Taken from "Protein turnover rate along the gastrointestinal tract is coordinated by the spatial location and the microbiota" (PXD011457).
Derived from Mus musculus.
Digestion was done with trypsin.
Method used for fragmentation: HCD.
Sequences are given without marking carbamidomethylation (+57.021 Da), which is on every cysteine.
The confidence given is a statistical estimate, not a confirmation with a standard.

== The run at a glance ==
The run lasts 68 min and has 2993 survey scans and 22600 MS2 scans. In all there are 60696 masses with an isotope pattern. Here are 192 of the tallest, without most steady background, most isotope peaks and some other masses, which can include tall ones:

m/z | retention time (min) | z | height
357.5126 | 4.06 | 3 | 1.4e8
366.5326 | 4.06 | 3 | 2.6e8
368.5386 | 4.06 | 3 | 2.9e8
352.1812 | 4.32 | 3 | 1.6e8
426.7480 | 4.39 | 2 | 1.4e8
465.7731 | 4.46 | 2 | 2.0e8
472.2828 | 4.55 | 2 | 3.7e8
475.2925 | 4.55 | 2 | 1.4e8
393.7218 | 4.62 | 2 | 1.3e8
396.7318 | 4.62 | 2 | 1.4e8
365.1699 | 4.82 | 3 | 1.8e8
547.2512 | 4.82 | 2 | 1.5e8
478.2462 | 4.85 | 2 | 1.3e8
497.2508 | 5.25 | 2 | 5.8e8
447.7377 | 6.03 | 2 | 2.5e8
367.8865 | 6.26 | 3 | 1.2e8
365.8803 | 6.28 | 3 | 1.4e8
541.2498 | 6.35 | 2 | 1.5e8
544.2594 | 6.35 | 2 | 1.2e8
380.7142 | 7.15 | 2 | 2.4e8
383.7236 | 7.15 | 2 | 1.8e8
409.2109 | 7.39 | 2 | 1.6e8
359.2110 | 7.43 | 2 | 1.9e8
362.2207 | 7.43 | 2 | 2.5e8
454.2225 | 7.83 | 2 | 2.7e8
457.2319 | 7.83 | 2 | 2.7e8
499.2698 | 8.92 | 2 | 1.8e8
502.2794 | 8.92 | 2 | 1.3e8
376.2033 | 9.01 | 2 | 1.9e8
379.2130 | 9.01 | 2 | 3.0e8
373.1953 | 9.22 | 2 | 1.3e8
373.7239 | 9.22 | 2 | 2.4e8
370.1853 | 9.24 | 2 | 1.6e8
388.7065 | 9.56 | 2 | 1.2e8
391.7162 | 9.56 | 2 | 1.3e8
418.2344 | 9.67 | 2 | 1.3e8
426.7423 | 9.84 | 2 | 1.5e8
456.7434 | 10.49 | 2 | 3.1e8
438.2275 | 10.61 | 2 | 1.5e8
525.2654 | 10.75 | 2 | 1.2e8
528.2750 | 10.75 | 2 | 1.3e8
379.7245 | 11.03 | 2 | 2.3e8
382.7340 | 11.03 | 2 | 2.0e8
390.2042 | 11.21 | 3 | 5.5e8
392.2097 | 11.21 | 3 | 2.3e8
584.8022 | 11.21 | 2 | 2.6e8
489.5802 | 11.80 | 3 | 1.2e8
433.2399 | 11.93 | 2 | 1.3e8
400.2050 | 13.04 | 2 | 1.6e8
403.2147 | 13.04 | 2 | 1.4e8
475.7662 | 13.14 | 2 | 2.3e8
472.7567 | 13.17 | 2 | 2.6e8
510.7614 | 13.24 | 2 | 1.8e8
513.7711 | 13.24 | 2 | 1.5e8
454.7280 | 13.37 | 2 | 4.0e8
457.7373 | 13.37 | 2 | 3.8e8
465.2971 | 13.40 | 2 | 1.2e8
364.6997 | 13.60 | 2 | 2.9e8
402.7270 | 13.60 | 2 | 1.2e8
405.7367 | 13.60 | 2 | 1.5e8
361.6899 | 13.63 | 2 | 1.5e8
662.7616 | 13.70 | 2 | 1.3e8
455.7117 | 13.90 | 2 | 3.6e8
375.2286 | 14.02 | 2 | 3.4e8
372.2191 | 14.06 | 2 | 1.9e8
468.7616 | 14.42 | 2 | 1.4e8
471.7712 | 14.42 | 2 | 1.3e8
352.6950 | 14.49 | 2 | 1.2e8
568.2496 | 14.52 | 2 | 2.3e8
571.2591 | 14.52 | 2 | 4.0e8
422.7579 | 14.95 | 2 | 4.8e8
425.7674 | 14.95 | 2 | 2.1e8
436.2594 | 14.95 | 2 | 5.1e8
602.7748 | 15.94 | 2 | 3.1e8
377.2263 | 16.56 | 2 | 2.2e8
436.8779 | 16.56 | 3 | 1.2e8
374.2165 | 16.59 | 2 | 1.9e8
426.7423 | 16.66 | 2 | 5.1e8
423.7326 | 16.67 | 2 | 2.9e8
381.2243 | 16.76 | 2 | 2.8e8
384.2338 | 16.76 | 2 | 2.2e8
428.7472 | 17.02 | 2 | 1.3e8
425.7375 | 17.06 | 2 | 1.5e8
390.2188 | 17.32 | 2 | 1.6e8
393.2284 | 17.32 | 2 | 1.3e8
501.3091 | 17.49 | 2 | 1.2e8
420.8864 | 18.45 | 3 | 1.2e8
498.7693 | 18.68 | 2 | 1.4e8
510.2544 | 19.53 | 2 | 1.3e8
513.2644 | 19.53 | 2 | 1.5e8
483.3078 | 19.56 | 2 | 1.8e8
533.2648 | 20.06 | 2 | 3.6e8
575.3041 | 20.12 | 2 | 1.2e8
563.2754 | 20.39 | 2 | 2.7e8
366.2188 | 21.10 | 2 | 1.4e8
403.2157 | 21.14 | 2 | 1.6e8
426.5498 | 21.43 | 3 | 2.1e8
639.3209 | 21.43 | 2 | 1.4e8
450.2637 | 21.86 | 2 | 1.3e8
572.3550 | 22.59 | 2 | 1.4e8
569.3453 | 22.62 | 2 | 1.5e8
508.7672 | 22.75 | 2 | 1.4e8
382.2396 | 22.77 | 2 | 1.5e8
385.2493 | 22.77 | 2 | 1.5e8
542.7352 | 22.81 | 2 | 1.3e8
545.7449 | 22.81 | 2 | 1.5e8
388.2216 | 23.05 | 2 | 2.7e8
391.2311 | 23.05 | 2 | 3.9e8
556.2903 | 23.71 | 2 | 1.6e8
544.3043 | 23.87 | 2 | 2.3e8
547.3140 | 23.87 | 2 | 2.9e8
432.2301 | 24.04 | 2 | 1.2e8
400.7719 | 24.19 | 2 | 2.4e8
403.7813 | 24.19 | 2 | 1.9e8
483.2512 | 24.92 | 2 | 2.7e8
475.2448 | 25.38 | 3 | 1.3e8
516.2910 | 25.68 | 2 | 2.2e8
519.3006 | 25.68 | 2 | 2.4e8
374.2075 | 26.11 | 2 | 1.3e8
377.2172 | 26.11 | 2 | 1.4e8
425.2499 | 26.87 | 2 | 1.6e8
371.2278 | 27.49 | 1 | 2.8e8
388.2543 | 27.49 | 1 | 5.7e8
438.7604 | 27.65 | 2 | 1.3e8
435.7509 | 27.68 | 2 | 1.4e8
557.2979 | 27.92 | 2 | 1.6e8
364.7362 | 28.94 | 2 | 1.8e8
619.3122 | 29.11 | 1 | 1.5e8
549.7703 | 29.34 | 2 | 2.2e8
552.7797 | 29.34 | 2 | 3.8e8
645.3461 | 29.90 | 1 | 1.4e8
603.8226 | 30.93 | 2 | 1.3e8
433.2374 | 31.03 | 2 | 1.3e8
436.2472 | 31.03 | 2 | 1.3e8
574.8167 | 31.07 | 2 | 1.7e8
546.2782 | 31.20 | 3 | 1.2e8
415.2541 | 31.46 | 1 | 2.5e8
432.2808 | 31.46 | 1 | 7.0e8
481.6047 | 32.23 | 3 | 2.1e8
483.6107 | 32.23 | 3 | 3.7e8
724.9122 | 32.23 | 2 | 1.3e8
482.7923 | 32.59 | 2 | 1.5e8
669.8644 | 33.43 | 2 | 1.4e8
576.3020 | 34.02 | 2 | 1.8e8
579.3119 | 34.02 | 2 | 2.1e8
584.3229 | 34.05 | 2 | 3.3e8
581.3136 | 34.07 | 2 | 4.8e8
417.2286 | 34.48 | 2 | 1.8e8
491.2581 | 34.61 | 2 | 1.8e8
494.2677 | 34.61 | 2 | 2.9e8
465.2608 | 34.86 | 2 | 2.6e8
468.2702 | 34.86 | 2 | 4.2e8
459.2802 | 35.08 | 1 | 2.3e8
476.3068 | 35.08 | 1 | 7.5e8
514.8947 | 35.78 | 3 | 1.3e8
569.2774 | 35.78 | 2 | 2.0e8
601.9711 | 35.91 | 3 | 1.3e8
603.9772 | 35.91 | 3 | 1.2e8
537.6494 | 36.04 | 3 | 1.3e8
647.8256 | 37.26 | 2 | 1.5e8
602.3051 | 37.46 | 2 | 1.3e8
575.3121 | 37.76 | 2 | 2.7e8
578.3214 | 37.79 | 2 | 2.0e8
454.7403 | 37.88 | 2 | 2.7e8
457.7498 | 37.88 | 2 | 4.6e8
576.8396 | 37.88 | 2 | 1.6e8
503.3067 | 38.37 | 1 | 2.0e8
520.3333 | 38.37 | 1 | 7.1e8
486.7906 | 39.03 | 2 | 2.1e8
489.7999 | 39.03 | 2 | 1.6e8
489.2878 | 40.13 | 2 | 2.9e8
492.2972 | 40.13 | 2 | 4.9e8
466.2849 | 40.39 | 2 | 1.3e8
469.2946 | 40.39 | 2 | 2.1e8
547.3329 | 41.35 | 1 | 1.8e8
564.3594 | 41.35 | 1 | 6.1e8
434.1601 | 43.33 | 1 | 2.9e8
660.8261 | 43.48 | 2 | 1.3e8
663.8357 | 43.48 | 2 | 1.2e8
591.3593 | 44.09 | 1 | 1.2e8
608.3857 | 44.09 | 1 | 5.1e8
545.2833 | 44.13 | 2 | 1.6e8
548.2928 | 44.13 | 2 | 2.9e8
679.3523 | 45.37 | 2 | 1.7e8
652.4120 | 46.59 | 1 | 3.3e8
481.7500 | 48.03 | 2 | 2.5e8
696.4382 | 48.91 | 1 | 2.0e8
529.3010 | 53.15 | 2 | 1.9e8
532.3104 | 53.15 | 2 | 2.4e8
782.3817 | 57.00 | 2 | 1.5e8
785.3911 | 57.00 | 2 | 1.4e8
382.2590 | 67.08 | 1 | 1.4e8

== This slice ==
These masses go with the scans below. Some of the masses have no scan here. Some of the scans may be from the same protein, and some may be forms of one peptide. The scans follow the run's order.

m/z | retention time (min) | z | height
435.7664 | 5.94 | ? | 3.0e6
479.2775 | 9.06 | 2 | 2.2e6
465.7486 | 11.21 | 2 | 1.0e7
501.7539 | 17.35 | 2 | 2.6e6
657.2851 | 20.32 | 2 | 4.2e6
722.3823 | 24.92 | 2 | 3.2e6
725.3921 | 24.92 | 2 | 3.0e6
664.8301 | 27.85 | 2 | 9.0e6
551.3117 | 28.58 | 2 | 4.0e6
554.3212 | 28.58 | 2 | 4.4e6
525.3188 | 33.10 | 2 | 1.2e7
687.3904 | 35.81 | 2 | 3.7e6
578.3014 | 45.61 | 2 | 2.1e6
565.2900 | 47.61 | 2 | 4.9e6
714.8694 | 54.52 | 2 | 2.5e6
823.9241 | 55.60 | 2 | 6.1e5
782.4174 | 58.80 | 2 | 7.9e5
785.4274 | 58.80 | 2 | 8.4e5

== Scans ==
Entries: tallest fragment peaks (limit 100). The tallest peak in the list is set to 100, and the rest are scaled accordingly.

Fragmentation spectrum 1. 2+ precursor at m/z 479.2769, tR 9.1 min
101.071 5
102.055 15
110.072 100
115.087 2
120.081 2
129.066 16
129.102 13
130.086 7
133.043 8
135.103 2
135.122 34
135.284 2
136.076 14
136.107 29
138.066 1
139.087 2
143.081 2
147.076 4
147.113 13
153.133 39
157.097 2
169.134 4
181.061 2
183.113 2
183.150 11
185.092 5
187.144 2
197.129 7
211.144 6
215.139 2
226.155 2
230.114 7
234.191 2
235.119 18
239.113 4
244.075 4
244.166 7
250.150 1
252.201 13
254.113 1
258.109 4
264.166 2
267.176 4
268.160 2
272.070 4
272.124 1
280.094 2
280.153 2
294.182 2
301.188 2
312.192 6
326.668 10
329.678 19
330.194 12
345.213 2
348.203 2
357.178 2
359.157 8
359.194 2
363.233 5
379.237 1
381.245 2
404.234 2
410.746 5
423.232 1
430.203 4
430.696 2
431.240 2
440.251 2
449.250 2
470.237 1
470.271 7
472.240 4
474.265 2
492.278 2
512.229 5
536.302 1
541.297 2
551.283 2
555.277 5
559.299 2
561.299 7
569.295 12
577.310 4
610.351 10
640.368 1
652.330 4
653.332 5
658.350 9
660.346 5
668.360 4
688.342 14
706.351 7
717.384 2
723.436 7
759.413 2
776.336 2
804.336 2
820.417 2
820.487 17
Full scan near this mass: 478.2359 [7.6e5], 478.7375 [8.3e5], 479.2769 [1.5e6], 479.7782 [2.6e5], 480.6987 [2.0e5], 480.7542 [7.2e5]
Peak annotations:
Q immonium 101.071
E immonium 102.055
H immonium 110.072
y_1-H2O 135.122
y_1-NH3 136.107
y_1 153.133
internal PL-CO 183.150
internal LT-CO 187.144
internal LT-H2O 197.129
internal PL 211.144
internal LT 215.139
internal TQ 230.114
y_2-H2O 234.191
b_2 235.119
y_2 252.201
internal QE 258.109
b_5-H2O 2+ 280.153
internal PLT-H2O 294.182
internal PLT 312.192
b_3-H2O 330.194
b_3 348.203
internal QEV 357.178
internal TQE 359.157
y_3-H2O 363.233
y_3 381.245
y_7 2+ 410.746
b_4-H2O 431.240
internal PLTQ 440.251
b_4 449.250
precursor-H2O 2+ 470.271
internal LTQE 472.240
y_4-NH3 492.278
b_5-H2O 559.299
internal PLTQE 569.295
b_5 577.310
y_5 610.351
internal PLTQEV 668.360
b_6-H2O 688.342
b_6 706.351
y_6 723.436
y_7 820.487
ID: HPLTQEVK[Label:13C(6)]
Estimated probability: 99%

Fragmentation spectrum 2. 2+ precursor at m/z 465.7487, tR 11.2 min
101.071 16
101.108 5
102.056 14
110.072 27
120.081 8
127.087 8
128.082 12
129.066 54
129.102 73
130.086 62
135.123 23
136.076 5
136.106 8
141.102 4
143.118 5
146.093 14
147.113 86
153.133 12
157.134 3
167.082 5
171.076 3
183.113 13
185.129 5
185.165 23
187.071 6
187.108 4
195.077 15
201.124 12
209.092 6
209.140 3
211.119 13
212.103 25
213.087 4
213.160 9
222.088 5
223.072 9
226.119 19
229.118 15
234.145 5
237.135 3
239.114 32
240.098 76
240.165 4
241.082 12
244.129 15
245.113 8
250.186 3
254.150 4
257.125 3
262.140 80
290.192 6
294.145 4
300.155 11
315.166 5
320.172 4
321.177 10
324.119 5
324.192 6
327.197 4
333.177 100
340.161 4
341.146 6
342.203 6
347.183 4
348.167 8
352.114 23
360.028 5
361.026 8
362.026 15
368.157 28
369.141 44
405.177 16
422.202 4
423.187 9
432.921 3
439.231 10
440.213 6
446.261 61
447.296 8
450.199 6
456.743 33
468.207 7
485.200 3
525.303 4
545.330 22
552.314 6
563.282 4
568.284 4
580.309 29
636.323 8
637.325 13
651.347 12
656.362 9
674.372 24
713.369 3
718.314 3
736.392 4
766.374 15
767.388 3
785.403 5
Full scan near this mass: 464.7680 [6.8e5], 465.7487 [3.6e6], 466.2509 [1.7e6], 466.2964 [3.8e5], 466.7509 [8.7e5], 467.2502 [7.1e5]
Peak annotations:
a_1 101.071
K immonium 101.108
E immonium 102.056
y_1-H2O 129.102
y_1-NH3 130.086
y_1 147.113
internal IA-CO 157.134
internal IA 185.129
internal VI-CO 185.165
internal AD 187.071
internal EV-CO 201.124
internal VI 213.160
internal EV 229.118
b_2-H2O 239.114
b_2-NH3 240.098
y_2-H2O 244.129
y_2-NH3 245.113
b_2 257.125
y_2 262.140
internal IAD 300.155
y_3-H2O 315.166
internal EVI-H2O 324.192
y_3 333.177
internal EVI 342.203
b_3-H2O 368.157
b_3-NH3 369.141
y_4 446.261
precursor-H2O 2+ 456.743
b_4-NH3 468.207
y_5 545.330
b_5-H2O 580.309
b_6-H2O 651.347
y_6-H2O 656.362
y_6 674.372
b_7-H2O 766.374
y_7-NH3 785.403
ID: QQEVIADK
Estimated probability: 99%

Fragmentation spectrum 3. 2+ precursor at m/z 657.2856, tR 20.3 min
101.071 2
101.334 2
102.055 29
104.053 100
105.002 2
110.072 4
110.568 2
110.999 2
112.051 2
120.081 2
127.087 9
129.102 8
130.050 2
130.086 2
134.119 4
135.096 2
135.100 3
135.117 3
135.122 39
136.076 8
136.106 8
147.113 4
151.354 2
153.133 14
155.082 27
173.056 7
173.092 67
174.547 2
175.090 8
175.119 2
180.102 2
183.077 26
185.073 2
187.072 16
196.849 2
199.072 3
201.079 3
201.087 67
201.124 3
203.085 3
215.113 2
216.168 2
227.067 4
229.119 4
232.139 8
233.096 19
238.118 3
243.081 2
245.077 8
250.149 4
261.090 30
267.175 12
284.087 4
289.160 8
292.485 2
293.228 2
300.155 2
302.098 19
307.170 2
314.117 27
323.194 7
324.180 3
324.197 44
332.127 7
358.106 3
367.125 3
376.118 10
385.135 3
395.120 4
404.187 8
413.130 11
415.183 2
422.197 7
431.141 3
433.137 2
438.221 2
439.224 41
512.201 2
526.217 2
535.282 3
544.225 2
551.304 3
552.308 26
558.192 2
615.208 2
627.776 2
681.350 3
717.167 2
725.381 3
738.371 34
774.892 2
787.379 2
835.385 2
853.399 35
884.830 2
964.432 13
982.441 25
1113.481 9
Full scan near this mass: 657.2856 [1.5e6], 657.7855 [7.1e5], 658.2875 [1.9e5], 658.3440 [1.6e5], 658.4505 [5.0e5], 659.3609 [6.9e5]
Peak annotations:
a_1 102.055
M immonium 104.053
y_1-H2O 135.122
y_1-NH3 136.106
y_1 153.133
internal DG 173.056
a_2 173.092
internal AM-CO 175.090
b_2-H2O 183.077
internal GE 187.072
b_2 201.087
internal ID-CO 201.124
internal AM 203.085
internal ED-H2O 227.067
internal ID 229.119
internal ME-CO 233.096
internal ME-H2O 243.081
internal ED 245.077
y_2-NH3 250.149
internal ME 261.090
y_2 267.175
internal EDG-H2O 284.087
internal GEI 300.155
internal EDG 302.098
y_3-NH3 307.170
b_3-H2O 314.117
y_3 324.197
b_3 332.127
internal MED-H2O 358.106
internal MED 376.118
internal DGEI 415.183
y_4-NH3 422.197
internal EDGE 431.141
internal MEDG 433.137
y_4 439.224
y_5-NH3 535.282
y_5 552.308
b_5-H2O 558.192
b_6-H2O 615.208
y_6 681.350
y_7 738.371
y_8-H2O 835.385
y_8 853.399
y_9-H2O 964.432
y_9 982.441
y_10 1113.481
ID: EAMEDGEIDGNK[Label:13C(6)]
Estimated probability: 99%

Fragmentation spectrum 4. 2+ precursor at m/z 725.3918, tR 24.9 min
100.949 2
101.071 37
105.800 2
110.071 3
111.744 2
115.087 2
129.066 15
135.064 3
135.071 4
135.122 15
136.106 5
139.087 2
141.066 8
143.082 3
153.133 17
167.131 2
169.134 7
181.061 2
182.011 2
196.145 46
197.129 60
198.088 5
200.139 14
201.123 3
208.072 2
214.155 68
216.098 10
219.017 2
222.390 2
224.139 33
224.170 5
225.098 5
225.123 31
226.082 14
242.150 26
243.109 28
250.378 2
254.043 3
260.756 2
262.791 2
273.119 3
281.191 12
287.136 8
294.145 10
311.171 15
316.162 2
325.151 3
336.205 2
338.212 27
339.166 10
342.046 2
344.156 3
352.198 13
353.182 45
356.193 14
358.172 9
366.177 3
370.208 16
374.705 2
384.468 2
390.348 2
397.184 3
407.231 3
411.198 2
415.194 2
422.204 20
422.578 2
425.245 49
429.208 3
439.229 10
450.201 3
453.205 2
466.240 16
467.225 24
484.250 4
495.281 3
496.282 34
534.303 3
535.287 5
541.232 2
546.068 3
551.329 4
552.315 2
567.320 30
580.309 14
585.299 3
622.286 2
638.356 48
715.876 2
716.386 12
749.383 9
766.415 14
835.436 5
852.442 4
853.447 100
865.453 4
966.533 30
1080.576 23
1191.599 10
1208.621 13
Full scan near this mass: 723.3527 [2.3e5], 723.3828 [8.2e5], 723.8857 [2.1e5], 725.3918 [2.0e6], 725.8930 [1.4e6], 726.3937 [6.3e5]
Peak annotations:
a_1 101.071
internal AA-CO 115.087
internal GA 129.066
y_1-H2O 135.122
y_1-NH3 136.106
internal AA 143.082
y_1 153.133
internal SQ-H2O 198.088
internal IS 201.123
a_2 214.155
internal SQ 216.098
b_2-H2O 224.139
y_2 224.170
b_2-NH3 225.123
b_2 242.150
internal QN 243.109
internal ASGG 273.119
y_3 281.191
internal SQA 287.136
y_8-NH3 2+ 311.171
y_4 338.212
b_3-H2O 352.198
b_3-NH3 353.182
internal LQN 356.193
internal SQAA 358.172
b_3 370.208
y_9-H2O 2+ 374.705
y_5-H2O 407.231
y_5 425.245
b_4-H2O 466.240
b_4-NH3 467.225
b_4 484.250
y_6 496.282
y_7 567.320
b_5-NH3 580.309
y_8 638.356
precursor-H2O 2+ 716.386
y_9-NH3 749.383
y_9 766.415
y_10-H2O 835.436
y_10 853.447
b_8-H2O 865.453
y_11 966.533
y_12 1080.576
y_13-NH3 1191.599
y_13 1208.621
ID: QLQNISQAAASGGAK[Label:13C(6)]
Estimated probability: 99%

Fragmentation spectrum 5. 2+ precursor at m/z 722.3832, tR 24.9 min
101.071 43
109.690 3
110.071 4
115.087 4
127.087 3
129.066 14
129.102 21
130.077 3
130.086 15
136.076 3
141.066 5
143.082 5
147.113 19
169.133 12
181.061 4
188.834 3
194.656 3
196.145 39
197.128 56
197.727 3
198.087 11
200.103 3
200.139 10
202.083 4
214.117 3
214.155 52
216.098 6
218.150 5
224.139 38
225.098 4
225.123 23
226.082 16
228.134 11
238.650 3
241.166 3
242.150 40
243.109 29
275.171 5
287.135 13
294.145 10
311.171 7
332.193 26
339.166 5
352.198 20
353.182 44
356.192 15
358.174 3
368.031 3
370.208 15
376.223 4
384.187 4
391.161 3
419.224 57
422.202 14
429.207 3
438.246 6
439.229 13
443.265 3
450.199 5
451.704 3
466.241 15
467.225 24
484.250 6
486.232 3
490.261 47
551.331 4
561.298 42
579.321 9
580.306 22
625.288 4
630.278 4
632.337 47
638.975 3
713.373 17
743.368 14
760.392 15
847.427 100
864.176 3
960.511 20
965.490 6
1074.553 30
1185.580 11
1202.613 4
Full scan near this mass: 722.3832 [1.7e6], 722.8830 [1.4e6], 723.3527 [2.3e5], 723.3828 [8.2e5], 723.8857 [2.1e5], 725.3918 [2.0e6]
Compared with scan 4, this peptide measures about 6.02 Da lighter. Shared peaks include scan 4's b_2, b_3 and b_4. Moved by the same mass: that scan's y_1 to 147.113, y_2 to 218.150, y_3 to 275.171, y_4 to 332.193, y_5 to 419.224.
Peak annotations:
a_1 101.071
internal AA-CO 115.087
internal GA 129.066
y_1-H2O 129.102
y_1-NH3 130.086
internal AA 143.082
y_1 147.113
internal SQ-H2O 198.087
internal QA 200.103
y_2-H2O 200.139
internal SGG 202.083
internal AAA 214.117
a_2 214.155
internal SQ 216.098
y_2 218.150
b_2-H2O 224.139
b_2-NH3 225.123
internal NI 228.134
b_2 242.150
internal QN 243.109
y_3 275.171
internal SQA 287.135
y_4 332.193
b_3-H2O 352.198
b_3-NH3 353.182
internal LQN 356.192
internal SQAA 358.174
b_3 370.208
y_5 419.224
b_4-H2O 466.241
b_4-NH3 467.225
b_4 484.250
y_6 490.261
y_7 561.298
b_5-H2O 579.321
b_5-NH3 580.306
y_8 632.337
precursor-H2O 2+ 713.373
y_9-NH3 743.368
y_9 760.392
y_10 847.427
y_11 960.511
y_12 1074.553
y_13-NH3 1185.580
y_13 1202.613
ID: QLQNISQAAASGGAK
Estimated probability: 99%

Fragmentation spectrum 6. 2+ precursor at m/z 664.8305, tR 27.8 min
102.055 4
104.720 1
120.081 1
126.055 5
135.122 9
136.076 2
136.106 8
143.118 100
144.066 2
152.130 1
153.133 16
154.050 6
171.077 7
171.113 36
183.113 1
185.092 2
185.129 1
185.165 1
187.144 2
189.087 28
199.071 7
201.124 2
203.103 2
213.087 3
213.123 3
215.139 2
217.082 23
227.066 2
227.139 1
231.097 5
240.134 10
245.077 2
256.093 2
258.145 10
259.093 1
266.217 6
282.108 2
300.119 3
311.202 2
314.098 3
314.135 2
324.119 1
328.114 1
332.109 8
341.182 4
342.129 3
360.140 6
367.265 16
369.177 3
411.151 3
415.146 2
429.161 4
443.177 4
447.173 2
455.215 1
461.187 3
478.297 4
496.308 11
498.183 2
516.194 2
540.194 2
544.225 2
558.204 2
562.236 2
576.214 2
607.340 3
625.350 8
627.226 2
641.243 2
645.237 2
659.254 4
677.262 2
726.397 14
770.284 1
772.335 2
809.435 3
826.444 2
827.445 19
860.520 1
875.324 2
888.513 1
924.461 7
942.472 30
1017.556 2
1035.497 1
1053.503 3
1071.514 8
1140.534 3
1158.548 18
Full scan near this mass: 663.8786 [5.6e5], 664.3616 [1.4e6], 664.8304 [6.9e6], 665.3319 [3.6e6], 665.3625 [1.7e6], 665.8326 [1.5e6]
Peak annotations:
E immonium 102.055
y_1-H2O 135.122
y_1-NH3 136.106
a_2 143.118
y_1 153.133
b_2 171.113
internal LS-H2O 183.113
internal TT-H2O 185.092
internal TL-CO 187.144
internal SE-CO 189.087
internal SE-H2O 199.071
internal LS 201.124
internal TT 203.103
internal TE-H2O 213.087
internal TL 215.139
internal SE 217.082
internal ED-H2O 227.066
internal TE 231.097
b_3-H2O 240.134
internal ED 245.077
b_3 258.145
internal EE 259.093
y_2 266.217
internal SED-H2O 314.098
internal SED 332.109
internal TEE-H2O 342.129
internal TEE 360.140
y_3 367.265
b_4-H2O 369.177
internal EDTT 447.173
internal TTEE 461.187
y_4-H2O 478.297
y_4 496.308
y_5-H2O 607.340
y_5 625.350
y_6 726.397
y_7-H2O 809.435
y_7 827.445
y_8-H2O 924.461
y_8 942.472
y_9-H2O 1053.503
y_9 1071.514
y_10-H2O 1140.534
y_10 1158.548
ID: GLSEDTTEETLK[Label:13C(6)]
Estimated probability: 99%

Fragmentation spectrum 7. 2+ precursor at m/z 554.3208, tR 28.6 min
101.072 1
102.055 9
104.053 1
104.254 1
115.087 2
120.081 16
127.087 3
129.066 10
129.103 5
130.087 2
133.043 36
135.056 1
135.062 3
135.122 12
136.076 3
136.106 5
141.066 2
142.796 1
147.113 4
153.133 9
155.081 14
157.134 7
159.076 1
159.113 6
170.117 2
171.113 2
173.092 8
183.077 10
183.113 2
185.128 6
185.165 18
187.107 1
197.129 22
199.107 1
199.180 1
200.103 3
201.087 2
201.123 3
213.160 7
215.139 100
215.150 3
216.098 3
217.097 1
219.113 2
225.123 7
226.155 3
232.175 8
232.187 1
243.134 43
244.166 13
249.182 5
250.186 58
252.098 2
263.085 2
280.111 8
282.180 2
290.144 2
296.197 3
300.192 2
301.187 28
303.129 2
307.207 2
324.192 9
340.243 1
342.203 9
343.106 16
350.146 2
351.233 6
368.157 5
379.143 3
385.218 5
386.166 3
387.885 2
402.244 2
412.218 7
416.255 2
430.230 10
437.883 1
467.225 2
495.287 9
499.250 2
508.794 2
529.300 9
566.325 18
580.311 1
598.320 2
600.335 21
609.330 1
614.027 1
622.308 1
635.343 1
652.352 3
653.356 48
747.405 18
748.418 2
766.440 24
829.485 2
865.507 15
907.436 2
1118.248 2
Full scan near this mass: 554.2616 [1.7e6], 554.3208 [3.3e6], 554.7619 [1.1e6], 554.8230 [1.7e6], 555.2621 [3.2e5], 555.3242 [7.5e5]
Peak annotations:
internal AG-CO 101.072
a_1 102.055
internal AG 129.066
y_1-H2O 135.122
y_1-NH3 136.106
internal SA-H2O 141.066
y_1 153.133
internal SA 159.076
internal TP-CO 171.113
internal LS-H2O 183.113
internal IV-CO 185.165
internal TP 199.107
internal LS 201.123
internal IV 213.160
a_2 215.139
internal SAG 216.098
b_2-H2O 225.123
y_2-H2O 232.175
b_2 243.134
y_2 250.186
internal VLS-H2O 282.180
internal VLS 300.192
internal SAGS 303.129
b_3-H2O 324.192
b_3 342.203
y_3 351.233
y_5 495.287
y_6 566.325
y_7-H2O 635.343
y_7 653.356
y_8 766.440
y_9 865.507
ID: EIVLSAGSTPK[Label:13C(6)]
Estimated probability: 99%

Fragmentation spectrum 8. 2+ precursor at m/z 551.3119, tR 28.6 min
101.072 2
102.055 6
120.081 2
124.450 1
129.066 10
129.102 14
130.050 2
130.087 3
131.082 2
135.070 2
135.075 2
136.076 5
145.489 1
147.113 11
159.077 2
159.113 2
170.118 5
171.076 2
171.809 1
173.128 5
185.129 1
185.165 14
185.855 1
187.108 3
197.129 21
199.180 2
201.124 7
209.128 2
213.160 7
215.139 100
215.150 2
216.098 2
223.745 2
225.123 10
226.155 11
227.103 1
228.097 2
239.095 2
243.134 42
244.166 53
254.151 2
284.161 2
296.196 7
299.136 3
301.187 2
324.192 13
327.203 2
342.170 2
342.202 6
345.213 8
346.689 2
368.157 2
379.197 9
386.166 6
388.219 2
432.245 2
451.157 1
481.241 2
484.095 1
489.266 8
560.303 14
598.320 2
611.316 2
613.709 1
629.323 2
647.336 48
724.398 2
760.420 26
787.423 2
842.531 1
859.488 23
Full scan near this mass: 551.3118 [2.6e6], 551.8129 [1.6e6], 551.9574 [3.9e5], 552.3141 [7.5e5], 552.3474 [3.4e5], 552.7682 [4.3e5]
Relative to scan 7, this peptide measures about 6.02 Da lighter. The peaks in common include scan 7's b_2 and b_3. Shifted by that mass: scan 7's y_1 to 147.113, y_2 to 244.166, y_3 to 345.213, y_5 to 489.266, y_6 to 560.303.
Peak annotations:
internal AG-CO 101.072
a_1 102.055
internal AG 129.066
y_1-H2O 129.102
y_1-NH3 130.087
internal SA-CO 131.082
y_1 147.113
internal SA 159.077
internal LS-CO 173.128
internal IV-CO 185.165
internal LS 201.124
internal IV 213.160
a_2 215.139
internal SAG 216.098
b_2-H2O 225.123
y_2-H2O 226.155
b_2 243.134
y_2 244.166
b_3-H2O 324.192
y_3-H2O 327.203
b_3 342.202
y_3 345.213
y_4 432.245
y_5 489.266
y_6 560.303
y_7-H2O 629.323
y_7 647.336
y_8 760.420
y_9 859.488
ID: EIVLSAGSTPK
Estimated probability: 99%

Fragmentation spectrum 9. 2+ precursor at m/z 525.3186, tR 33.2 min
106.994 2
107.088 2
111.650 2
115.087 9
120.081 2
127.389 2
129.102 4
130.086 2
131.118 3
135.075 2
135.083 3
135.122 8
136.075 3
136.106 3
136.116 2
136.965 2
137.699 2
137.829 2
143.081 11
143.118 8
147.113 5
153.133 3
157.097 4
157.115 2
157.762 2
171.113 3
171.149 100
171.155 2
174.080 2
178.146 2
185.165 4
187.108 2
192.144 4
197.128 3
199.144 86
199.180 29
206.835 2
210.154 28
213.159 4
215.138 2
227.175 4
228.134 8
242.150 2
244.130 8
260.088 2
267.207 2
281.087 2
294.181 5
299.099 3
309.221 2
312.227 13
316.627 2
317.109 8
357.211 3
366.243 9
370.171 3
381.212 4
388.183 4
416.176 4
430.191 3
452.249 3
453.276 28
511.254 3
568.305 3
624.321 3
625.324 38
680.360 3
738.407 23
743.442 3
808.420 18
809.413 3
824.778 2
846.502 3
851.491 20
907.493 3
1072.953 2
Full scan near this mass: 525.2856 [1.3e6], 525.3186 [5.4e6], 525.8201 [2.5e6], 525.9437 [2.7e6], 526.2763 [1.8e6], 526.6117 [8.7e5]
Peak annotations:
internal GV-CO 129.102
y_1-H2O 135.122
y_1-NH3 136.106
internal IG-CO 143.118
y_1 153.133
internal GV 157.097
internal IG 171.113
a_2 171.149
internal VL-CO 185.165
y_2-H2O 192.144
b_2 199.144
internal LI-CO 199.180
y_2 210.154
internal VL 213.159
internal LI 227.175
internal SGV 244.130
internal GDS 260.088
y_3 309.221
b_3 312.227
internal GDSG 317.109
y_4 366.243
y_5 453.276
y_6 568.305
y_7 625.324
y_8 738.407
y_9 851.491
ID: VVLIGDSGVGK[Label:13C(6)]
Estimated probability: 99%

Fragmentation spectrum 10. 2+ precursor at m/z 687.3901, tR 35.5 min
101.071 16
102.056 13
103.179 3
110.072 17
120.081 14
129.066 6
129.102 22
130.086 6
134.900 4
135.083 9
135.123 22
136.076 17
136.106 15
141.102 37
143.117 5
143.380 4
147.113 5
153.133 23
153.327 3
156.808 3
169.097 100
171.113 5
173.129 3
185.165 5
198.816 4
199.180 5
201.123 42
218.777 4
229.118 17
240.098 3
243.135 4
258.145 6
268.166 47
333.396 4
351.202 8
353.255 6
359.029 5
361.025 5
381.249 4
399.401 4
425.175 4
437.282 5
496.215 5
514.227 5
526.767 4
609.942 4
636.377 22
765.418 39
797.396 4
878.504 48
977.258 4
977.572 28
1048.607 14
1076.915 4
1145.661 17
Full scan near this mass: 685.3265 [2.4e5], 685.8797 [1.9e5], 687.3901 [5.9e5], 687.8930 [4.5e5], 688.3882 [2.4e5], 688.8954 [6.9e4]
Peak annotations:
Q immonium 101.071
E immonium 102.056
y_1-H2O 135.123
y_1-NH3 136.106
y_1 153.133
a_2 201.123
b_2 229.118
internal PAV 268.166
internal PAVI 381.249
y_4 437.282
y_6 636.377
y_7 765.418
y_8 878.504
y_9 977.572
y_10 1048.607
y_11 1145.661
ID: VEPAVIEAQNAVK[Label:13C(6)]
Estimated probability: 99%

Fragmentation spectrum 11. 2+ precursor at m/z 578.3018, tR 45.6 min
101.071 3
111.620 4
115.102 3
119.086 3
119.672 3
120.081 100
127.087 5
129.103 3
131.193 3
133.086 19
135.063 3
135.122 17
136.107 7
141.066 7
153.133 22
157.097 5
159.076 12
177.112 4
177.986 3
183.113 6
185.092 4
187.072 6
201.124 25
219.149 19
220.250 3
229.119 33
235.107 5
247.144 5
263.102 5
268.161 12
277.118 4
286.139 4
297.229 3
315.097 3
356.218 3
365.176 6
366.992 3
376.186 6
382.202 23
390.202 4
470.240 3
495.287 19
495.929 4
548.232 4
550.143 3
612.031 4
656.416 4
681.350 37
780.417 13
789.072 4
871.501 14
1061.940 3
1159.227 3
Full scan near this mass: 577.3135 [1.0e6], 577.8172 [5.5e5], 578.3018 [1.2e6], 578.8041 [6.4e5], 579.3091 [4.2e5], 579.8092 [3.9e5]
Peak annotations:
F immonium 120.081
internal VG-CO 129.103
y_1-H2O 135.122
y_1-NH3 136.107
y_1 153.133
internal VG 157.097
internal GE-CO 159.076
internal GE 187.072
a_2 201.124
internal FV-CO 219.149
b_2 229.119
internal DF-CO 235.107
internal FV 247.144
internal DF 263.102
y_2 268.161
internal VGE 286.139
y_3-NH3 365.176
b_3 376.186
y_3 382.202
y_4 495.287
y_6 681.350
y_7 780.417
ID: IDFVGELNDK[Label:13C(6)]
Estimated probability: 99%

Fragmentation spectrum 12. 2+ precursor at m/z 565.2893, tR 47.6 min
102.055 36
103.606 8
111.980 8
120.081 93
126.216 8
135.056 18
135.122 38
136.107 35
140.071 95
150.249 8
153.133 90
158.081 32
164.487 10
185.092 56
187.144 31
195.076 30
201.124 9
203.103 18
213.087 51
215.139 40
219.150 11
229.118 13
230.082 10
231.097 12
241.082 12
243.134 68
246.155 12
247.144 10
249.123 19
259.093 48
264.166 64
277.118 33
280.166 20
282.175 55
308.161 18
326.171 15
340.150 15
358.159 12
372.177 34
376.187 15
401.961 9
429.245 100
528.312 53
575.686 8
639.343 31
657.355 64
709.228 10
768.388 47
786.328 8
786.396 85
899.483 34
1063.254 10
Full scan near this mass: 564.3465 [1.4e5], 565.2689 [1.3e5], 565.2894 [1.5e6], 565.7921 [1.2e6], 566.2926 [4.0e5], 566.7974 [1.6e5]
Peak annotations:
a_1 102.055
F immonium 120.081
y_1-H2O 135.122
y_1-NH3 136.107
y_1 153.133
internal TL-CO 187.144
internal EV-CO 201.124
a_2 203.103
b_2-H2O 213.087
internal TL 215.139
internal VF-CO 219.150
internal EV 229.118
b_2 231.097
internal EE-H2O 241.082
internal LE 243.134
internal VF 247.144
internal FE-CO 249.123
internal EE 259.093
y_2-H2O 264.166
internal FE 277.118
y_2 282.175
b_3-H2O 326.171
internal EEV-H2O 340.150
internal EEV 358.159
internal LEE 372.177
internal EVF 376.187
y_3 429.245
y_4 528.312
y_5-H2O 639.343
y_5 657.355
y_6-H2O 768.388
y_6 786.396
y_7 899.483
ID: ETLEEVFEK[Label:13C(6)]
Estimated probability: 99%

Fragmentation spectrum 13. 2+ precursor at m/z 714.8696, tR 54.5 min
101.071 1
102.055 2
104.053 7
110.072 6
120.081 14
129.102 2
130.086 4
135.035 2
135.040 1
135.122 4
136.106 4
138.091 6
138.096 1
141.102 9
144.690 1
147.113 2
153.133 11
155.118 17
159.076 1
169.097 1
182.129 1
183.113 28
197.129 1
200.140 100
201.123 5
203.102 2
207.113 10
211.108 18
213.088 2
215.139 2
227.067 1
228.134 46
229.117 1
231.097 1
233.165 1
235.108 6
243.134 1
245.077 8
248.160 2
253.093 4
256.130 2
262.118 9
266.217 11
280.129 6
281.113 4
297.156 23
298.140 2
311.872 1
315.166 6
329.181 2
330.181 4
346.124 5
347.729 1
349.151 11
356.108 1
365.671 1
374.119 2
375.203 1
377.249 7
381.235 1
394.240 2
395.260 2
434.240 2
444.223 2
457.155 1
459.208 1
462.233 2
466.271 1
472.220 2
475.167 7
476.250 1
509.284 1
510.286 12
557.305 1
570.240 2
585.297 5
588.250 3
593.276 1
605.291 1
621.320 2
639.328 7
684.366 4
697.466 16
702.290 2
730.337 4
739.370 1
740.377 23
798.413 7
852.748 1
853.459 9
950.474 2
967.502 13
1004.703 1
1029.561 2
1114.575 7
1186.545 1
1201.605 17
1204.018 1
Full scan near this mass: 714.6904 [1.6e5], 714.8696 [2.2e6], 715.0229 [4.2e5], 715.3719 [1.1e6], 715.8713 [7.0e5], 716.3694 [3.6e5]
Peak annotations:
E immonium 102.055
F immonium 120.081
y_1-H2O 135.122
y_1-NH3 136.106
y_1 153.133
internal LS-H2O 183.113
internal IT-H2O 197.129
a_2 200.140
internal LS 201.123
internal TE-CO 203.102
internal SF-CO 207.113
b_2-NH3 211.108
internal TE-H2O 213.088
internal IT 215.139
internal ED-H2O 227.067
b_2 228.134
internal TE 231.097
internal SF 235.108
internal EL 243.134
internal ED 245.077
internal FN 262.118
y_2 266.217
b_3-H2O 297.156
b_3-NH3 298.140
b_3 315.166
internal NIT 329.181
internal TED 346.124
internal SFN 349.151
internal EDE-H2O 356.108
internal EDE 374.119
internal FNI 375.203
y_3-H2O 377.249
y_3 395.260
a_4 434.240
b_4-H2O 444.223
internal ITED 459.208
b_4 462.233
internal TEDE 475.167
internal FNIT 476.250
y_4 510.286
y_5-H2O 621.320
y_5 639.328
y_6 740.377
y_7 853.459
y_8-NH3 950.474
y_8 967.502
y_9 1114.575
y_10 1201.605
ID: NLSFNITEDELK[Label:13C(6)]
Estimated probability: 99%

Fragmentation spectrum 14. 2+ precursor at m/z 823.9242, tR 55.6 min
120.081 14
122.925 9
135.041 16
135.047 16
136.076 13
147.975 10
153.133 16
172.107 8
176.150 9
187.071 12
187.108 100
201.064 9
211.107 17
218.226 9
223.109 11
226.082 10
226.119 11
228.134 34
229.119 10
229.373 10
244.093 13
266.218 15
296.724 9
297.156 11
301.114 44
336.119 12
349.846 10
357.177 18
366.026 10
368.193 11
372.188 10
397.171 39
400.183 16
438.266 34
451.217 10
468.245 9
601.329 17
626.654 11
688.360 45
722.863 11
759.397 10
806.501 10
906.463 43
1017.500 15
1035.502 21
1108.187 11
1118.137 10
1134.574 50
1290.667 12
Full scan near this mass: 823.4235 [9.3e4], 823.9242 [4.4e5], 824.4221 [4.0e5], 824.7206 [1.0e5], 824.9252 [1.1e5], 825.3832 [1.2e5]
Peak annotations:
F immonium 120.081
Y immonium 136.076
y_1 153.133
internal EG 187.071
b_2-NH3 211.107
internal NE-H2O 226.082
b_2 228.134
internal VE 229.119
internal NE 244.093
y_2 266.218
internal NEG 301.114
internal YGD 336.119
b_3 357.177
b_4-NH3 397.171
internal NEGV 400.183
y_4 438.266
y_5 601.329
y_6 688.360
y_7 759.397
y_8 906.463
y_9-H2O 1017.500
y_9 1035.502
y_10 1134.574
y_12 1290.667
ID: LNEGVVEFASYGDLK[Label:13C(6)]
Estimated probability: 99%

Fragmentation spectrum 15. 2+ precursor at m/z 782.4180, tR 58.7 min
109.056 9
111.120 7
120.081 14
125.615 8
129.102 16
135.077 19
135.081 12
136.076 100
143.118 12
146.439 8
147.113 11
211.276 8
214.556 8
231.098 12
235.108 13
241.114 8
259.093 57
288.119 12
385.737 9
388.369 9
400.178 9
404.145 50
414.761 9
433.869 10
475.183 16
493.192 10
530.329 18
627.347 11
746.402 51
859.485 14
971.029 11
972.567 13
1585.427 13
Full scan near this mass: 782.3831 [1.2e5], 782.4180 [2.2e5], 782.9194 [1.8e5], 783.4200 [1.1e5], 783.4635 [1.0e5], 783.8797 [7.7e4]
Peak annotations:
y_1-H2O 129.102
Y immonium 136.076
y_1 147.113
a_2 231.098
internal YA 235.108
b_2 259.093
internal SEA 288.119
b_3-H2O 404.145
b_4-H2O 475.183
b_4 493.192
y_5 530.329
y_7 746.402
y_8 859.485
y_9 972.567
ID: EEYAVLISEAQAIK
Estimated probability: 99%

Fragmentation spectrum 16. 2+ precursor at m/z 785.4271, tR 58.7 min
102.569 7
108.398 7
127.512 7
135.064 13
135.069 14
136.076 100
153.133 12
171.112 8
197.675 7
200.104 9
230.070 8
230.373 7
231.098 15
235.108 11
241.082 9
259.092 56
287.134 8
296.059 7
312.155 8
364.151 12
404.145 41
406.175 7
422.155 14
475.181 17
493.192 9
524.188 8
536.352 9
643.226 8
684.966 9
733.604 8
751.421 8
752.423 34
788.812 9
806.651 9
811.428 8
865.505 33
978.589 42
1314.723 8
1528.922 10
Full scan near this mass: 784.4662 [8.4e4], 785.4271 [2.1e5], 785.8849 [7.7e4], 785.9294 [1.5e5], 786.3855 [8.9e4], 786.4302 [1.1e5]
Relative to scan 15, the neutral mass is about 6.02 Da heavier. Shared peaks include that scan's b_2 and b_4. Shifted by that mass: scan 15's y_1 to 153.133, y_5 to 536.352, y_7 to 752.423, y_8 to 865.505, y_9 to 978.589.
Peak annotations:
Y immonium 136.076
y_1 153.133
internal AV 171.112
internal AQ 200.104
a_2 231.098
internal YA 235.108
b_2-H2O 241.082
b_2 259.092
internal EYA 364.151
b_3-H2O 404.145
b_3 422.155
b_4-H2O 475.181
b_4 493.192
y_5 536.352
y_7 752.423
y_8 865.505
y_9 978.589
ID: EEYAVLISEAQAIK[Label:13C(6)]
Estimated probability: 99%

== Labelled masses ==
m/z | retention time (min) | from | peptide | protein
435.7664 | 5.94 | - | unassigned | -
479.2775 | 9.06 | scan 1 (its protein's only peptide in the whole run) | HPLTQEVK[Label:13C(6)] | Mrps6 (rests on one peptide)
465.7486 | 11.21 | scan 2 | QQEVIADK | Dync1h1
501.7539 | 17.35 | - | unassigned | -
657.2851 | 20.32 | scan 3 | EAMEDGEIDGNK[Label:13C(6)] | Ncl
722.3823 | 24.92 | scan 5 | QLQNISQAAASGGAK | Dync1h1
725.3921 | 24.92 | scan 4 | QLQNISQAAASGGAK[Label:13C(6)] | Dync1h1
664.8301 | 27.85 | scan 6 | GLSEDTTEETLK[Label:13C(6)] | Ncl
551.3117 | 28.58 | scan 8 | EIVLSAGSTPK | Dync1h1
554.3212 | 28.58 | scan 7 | EIVLSAGSTPK[Label:13C(6)] | Dync1h1
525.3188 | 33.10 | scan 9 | VVLIGDSGVGK[Label:13C(6)] | Rab11b (or a close relative)
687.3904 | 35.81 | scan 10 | VEPAVIEAQNAVK[Label:13C(6)] | Dync1h1
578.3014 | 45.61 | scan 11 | IDFVGELNDK[Label:13C(6)] | Npepps
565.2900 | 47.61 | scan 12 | ETLEEVFEK[Label:13C(6)] | Ncl
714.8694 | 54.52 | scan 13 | NLSFNITEDELK[Label:13C(6)] | Ncl
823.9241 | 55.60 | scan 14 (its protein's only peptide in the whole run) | LNEGVVEFASYGDLK[Label:13C(6)] | Srsf5 (rests on one peptide)
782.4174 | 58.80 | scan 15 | EEYAVLISEAQAIK | Dync1h1
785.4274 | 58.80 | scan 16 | EEYAVLISEAQAIK[Label:13C(6)] | Dync1h1

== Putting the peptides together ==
- Scans 2, 4, 5, 7, 8, 10, 15 and 16: 5 peptides of Cytoplasmic dynein 1 heavy chain 1 (Dync1h1, Q9JHU4). These scans cover residues 3265-3272, 3283-3295, 3447-3460, 3911-3921 and 4486-4500 of its 4644 residues.
- Scans 3, 6, 12 and 13: 4 peptides of Nucleolin (Ncl, P09405). These scans cover residues 401-412, 501-509, 575-586 and 625-636 of its 707 residues.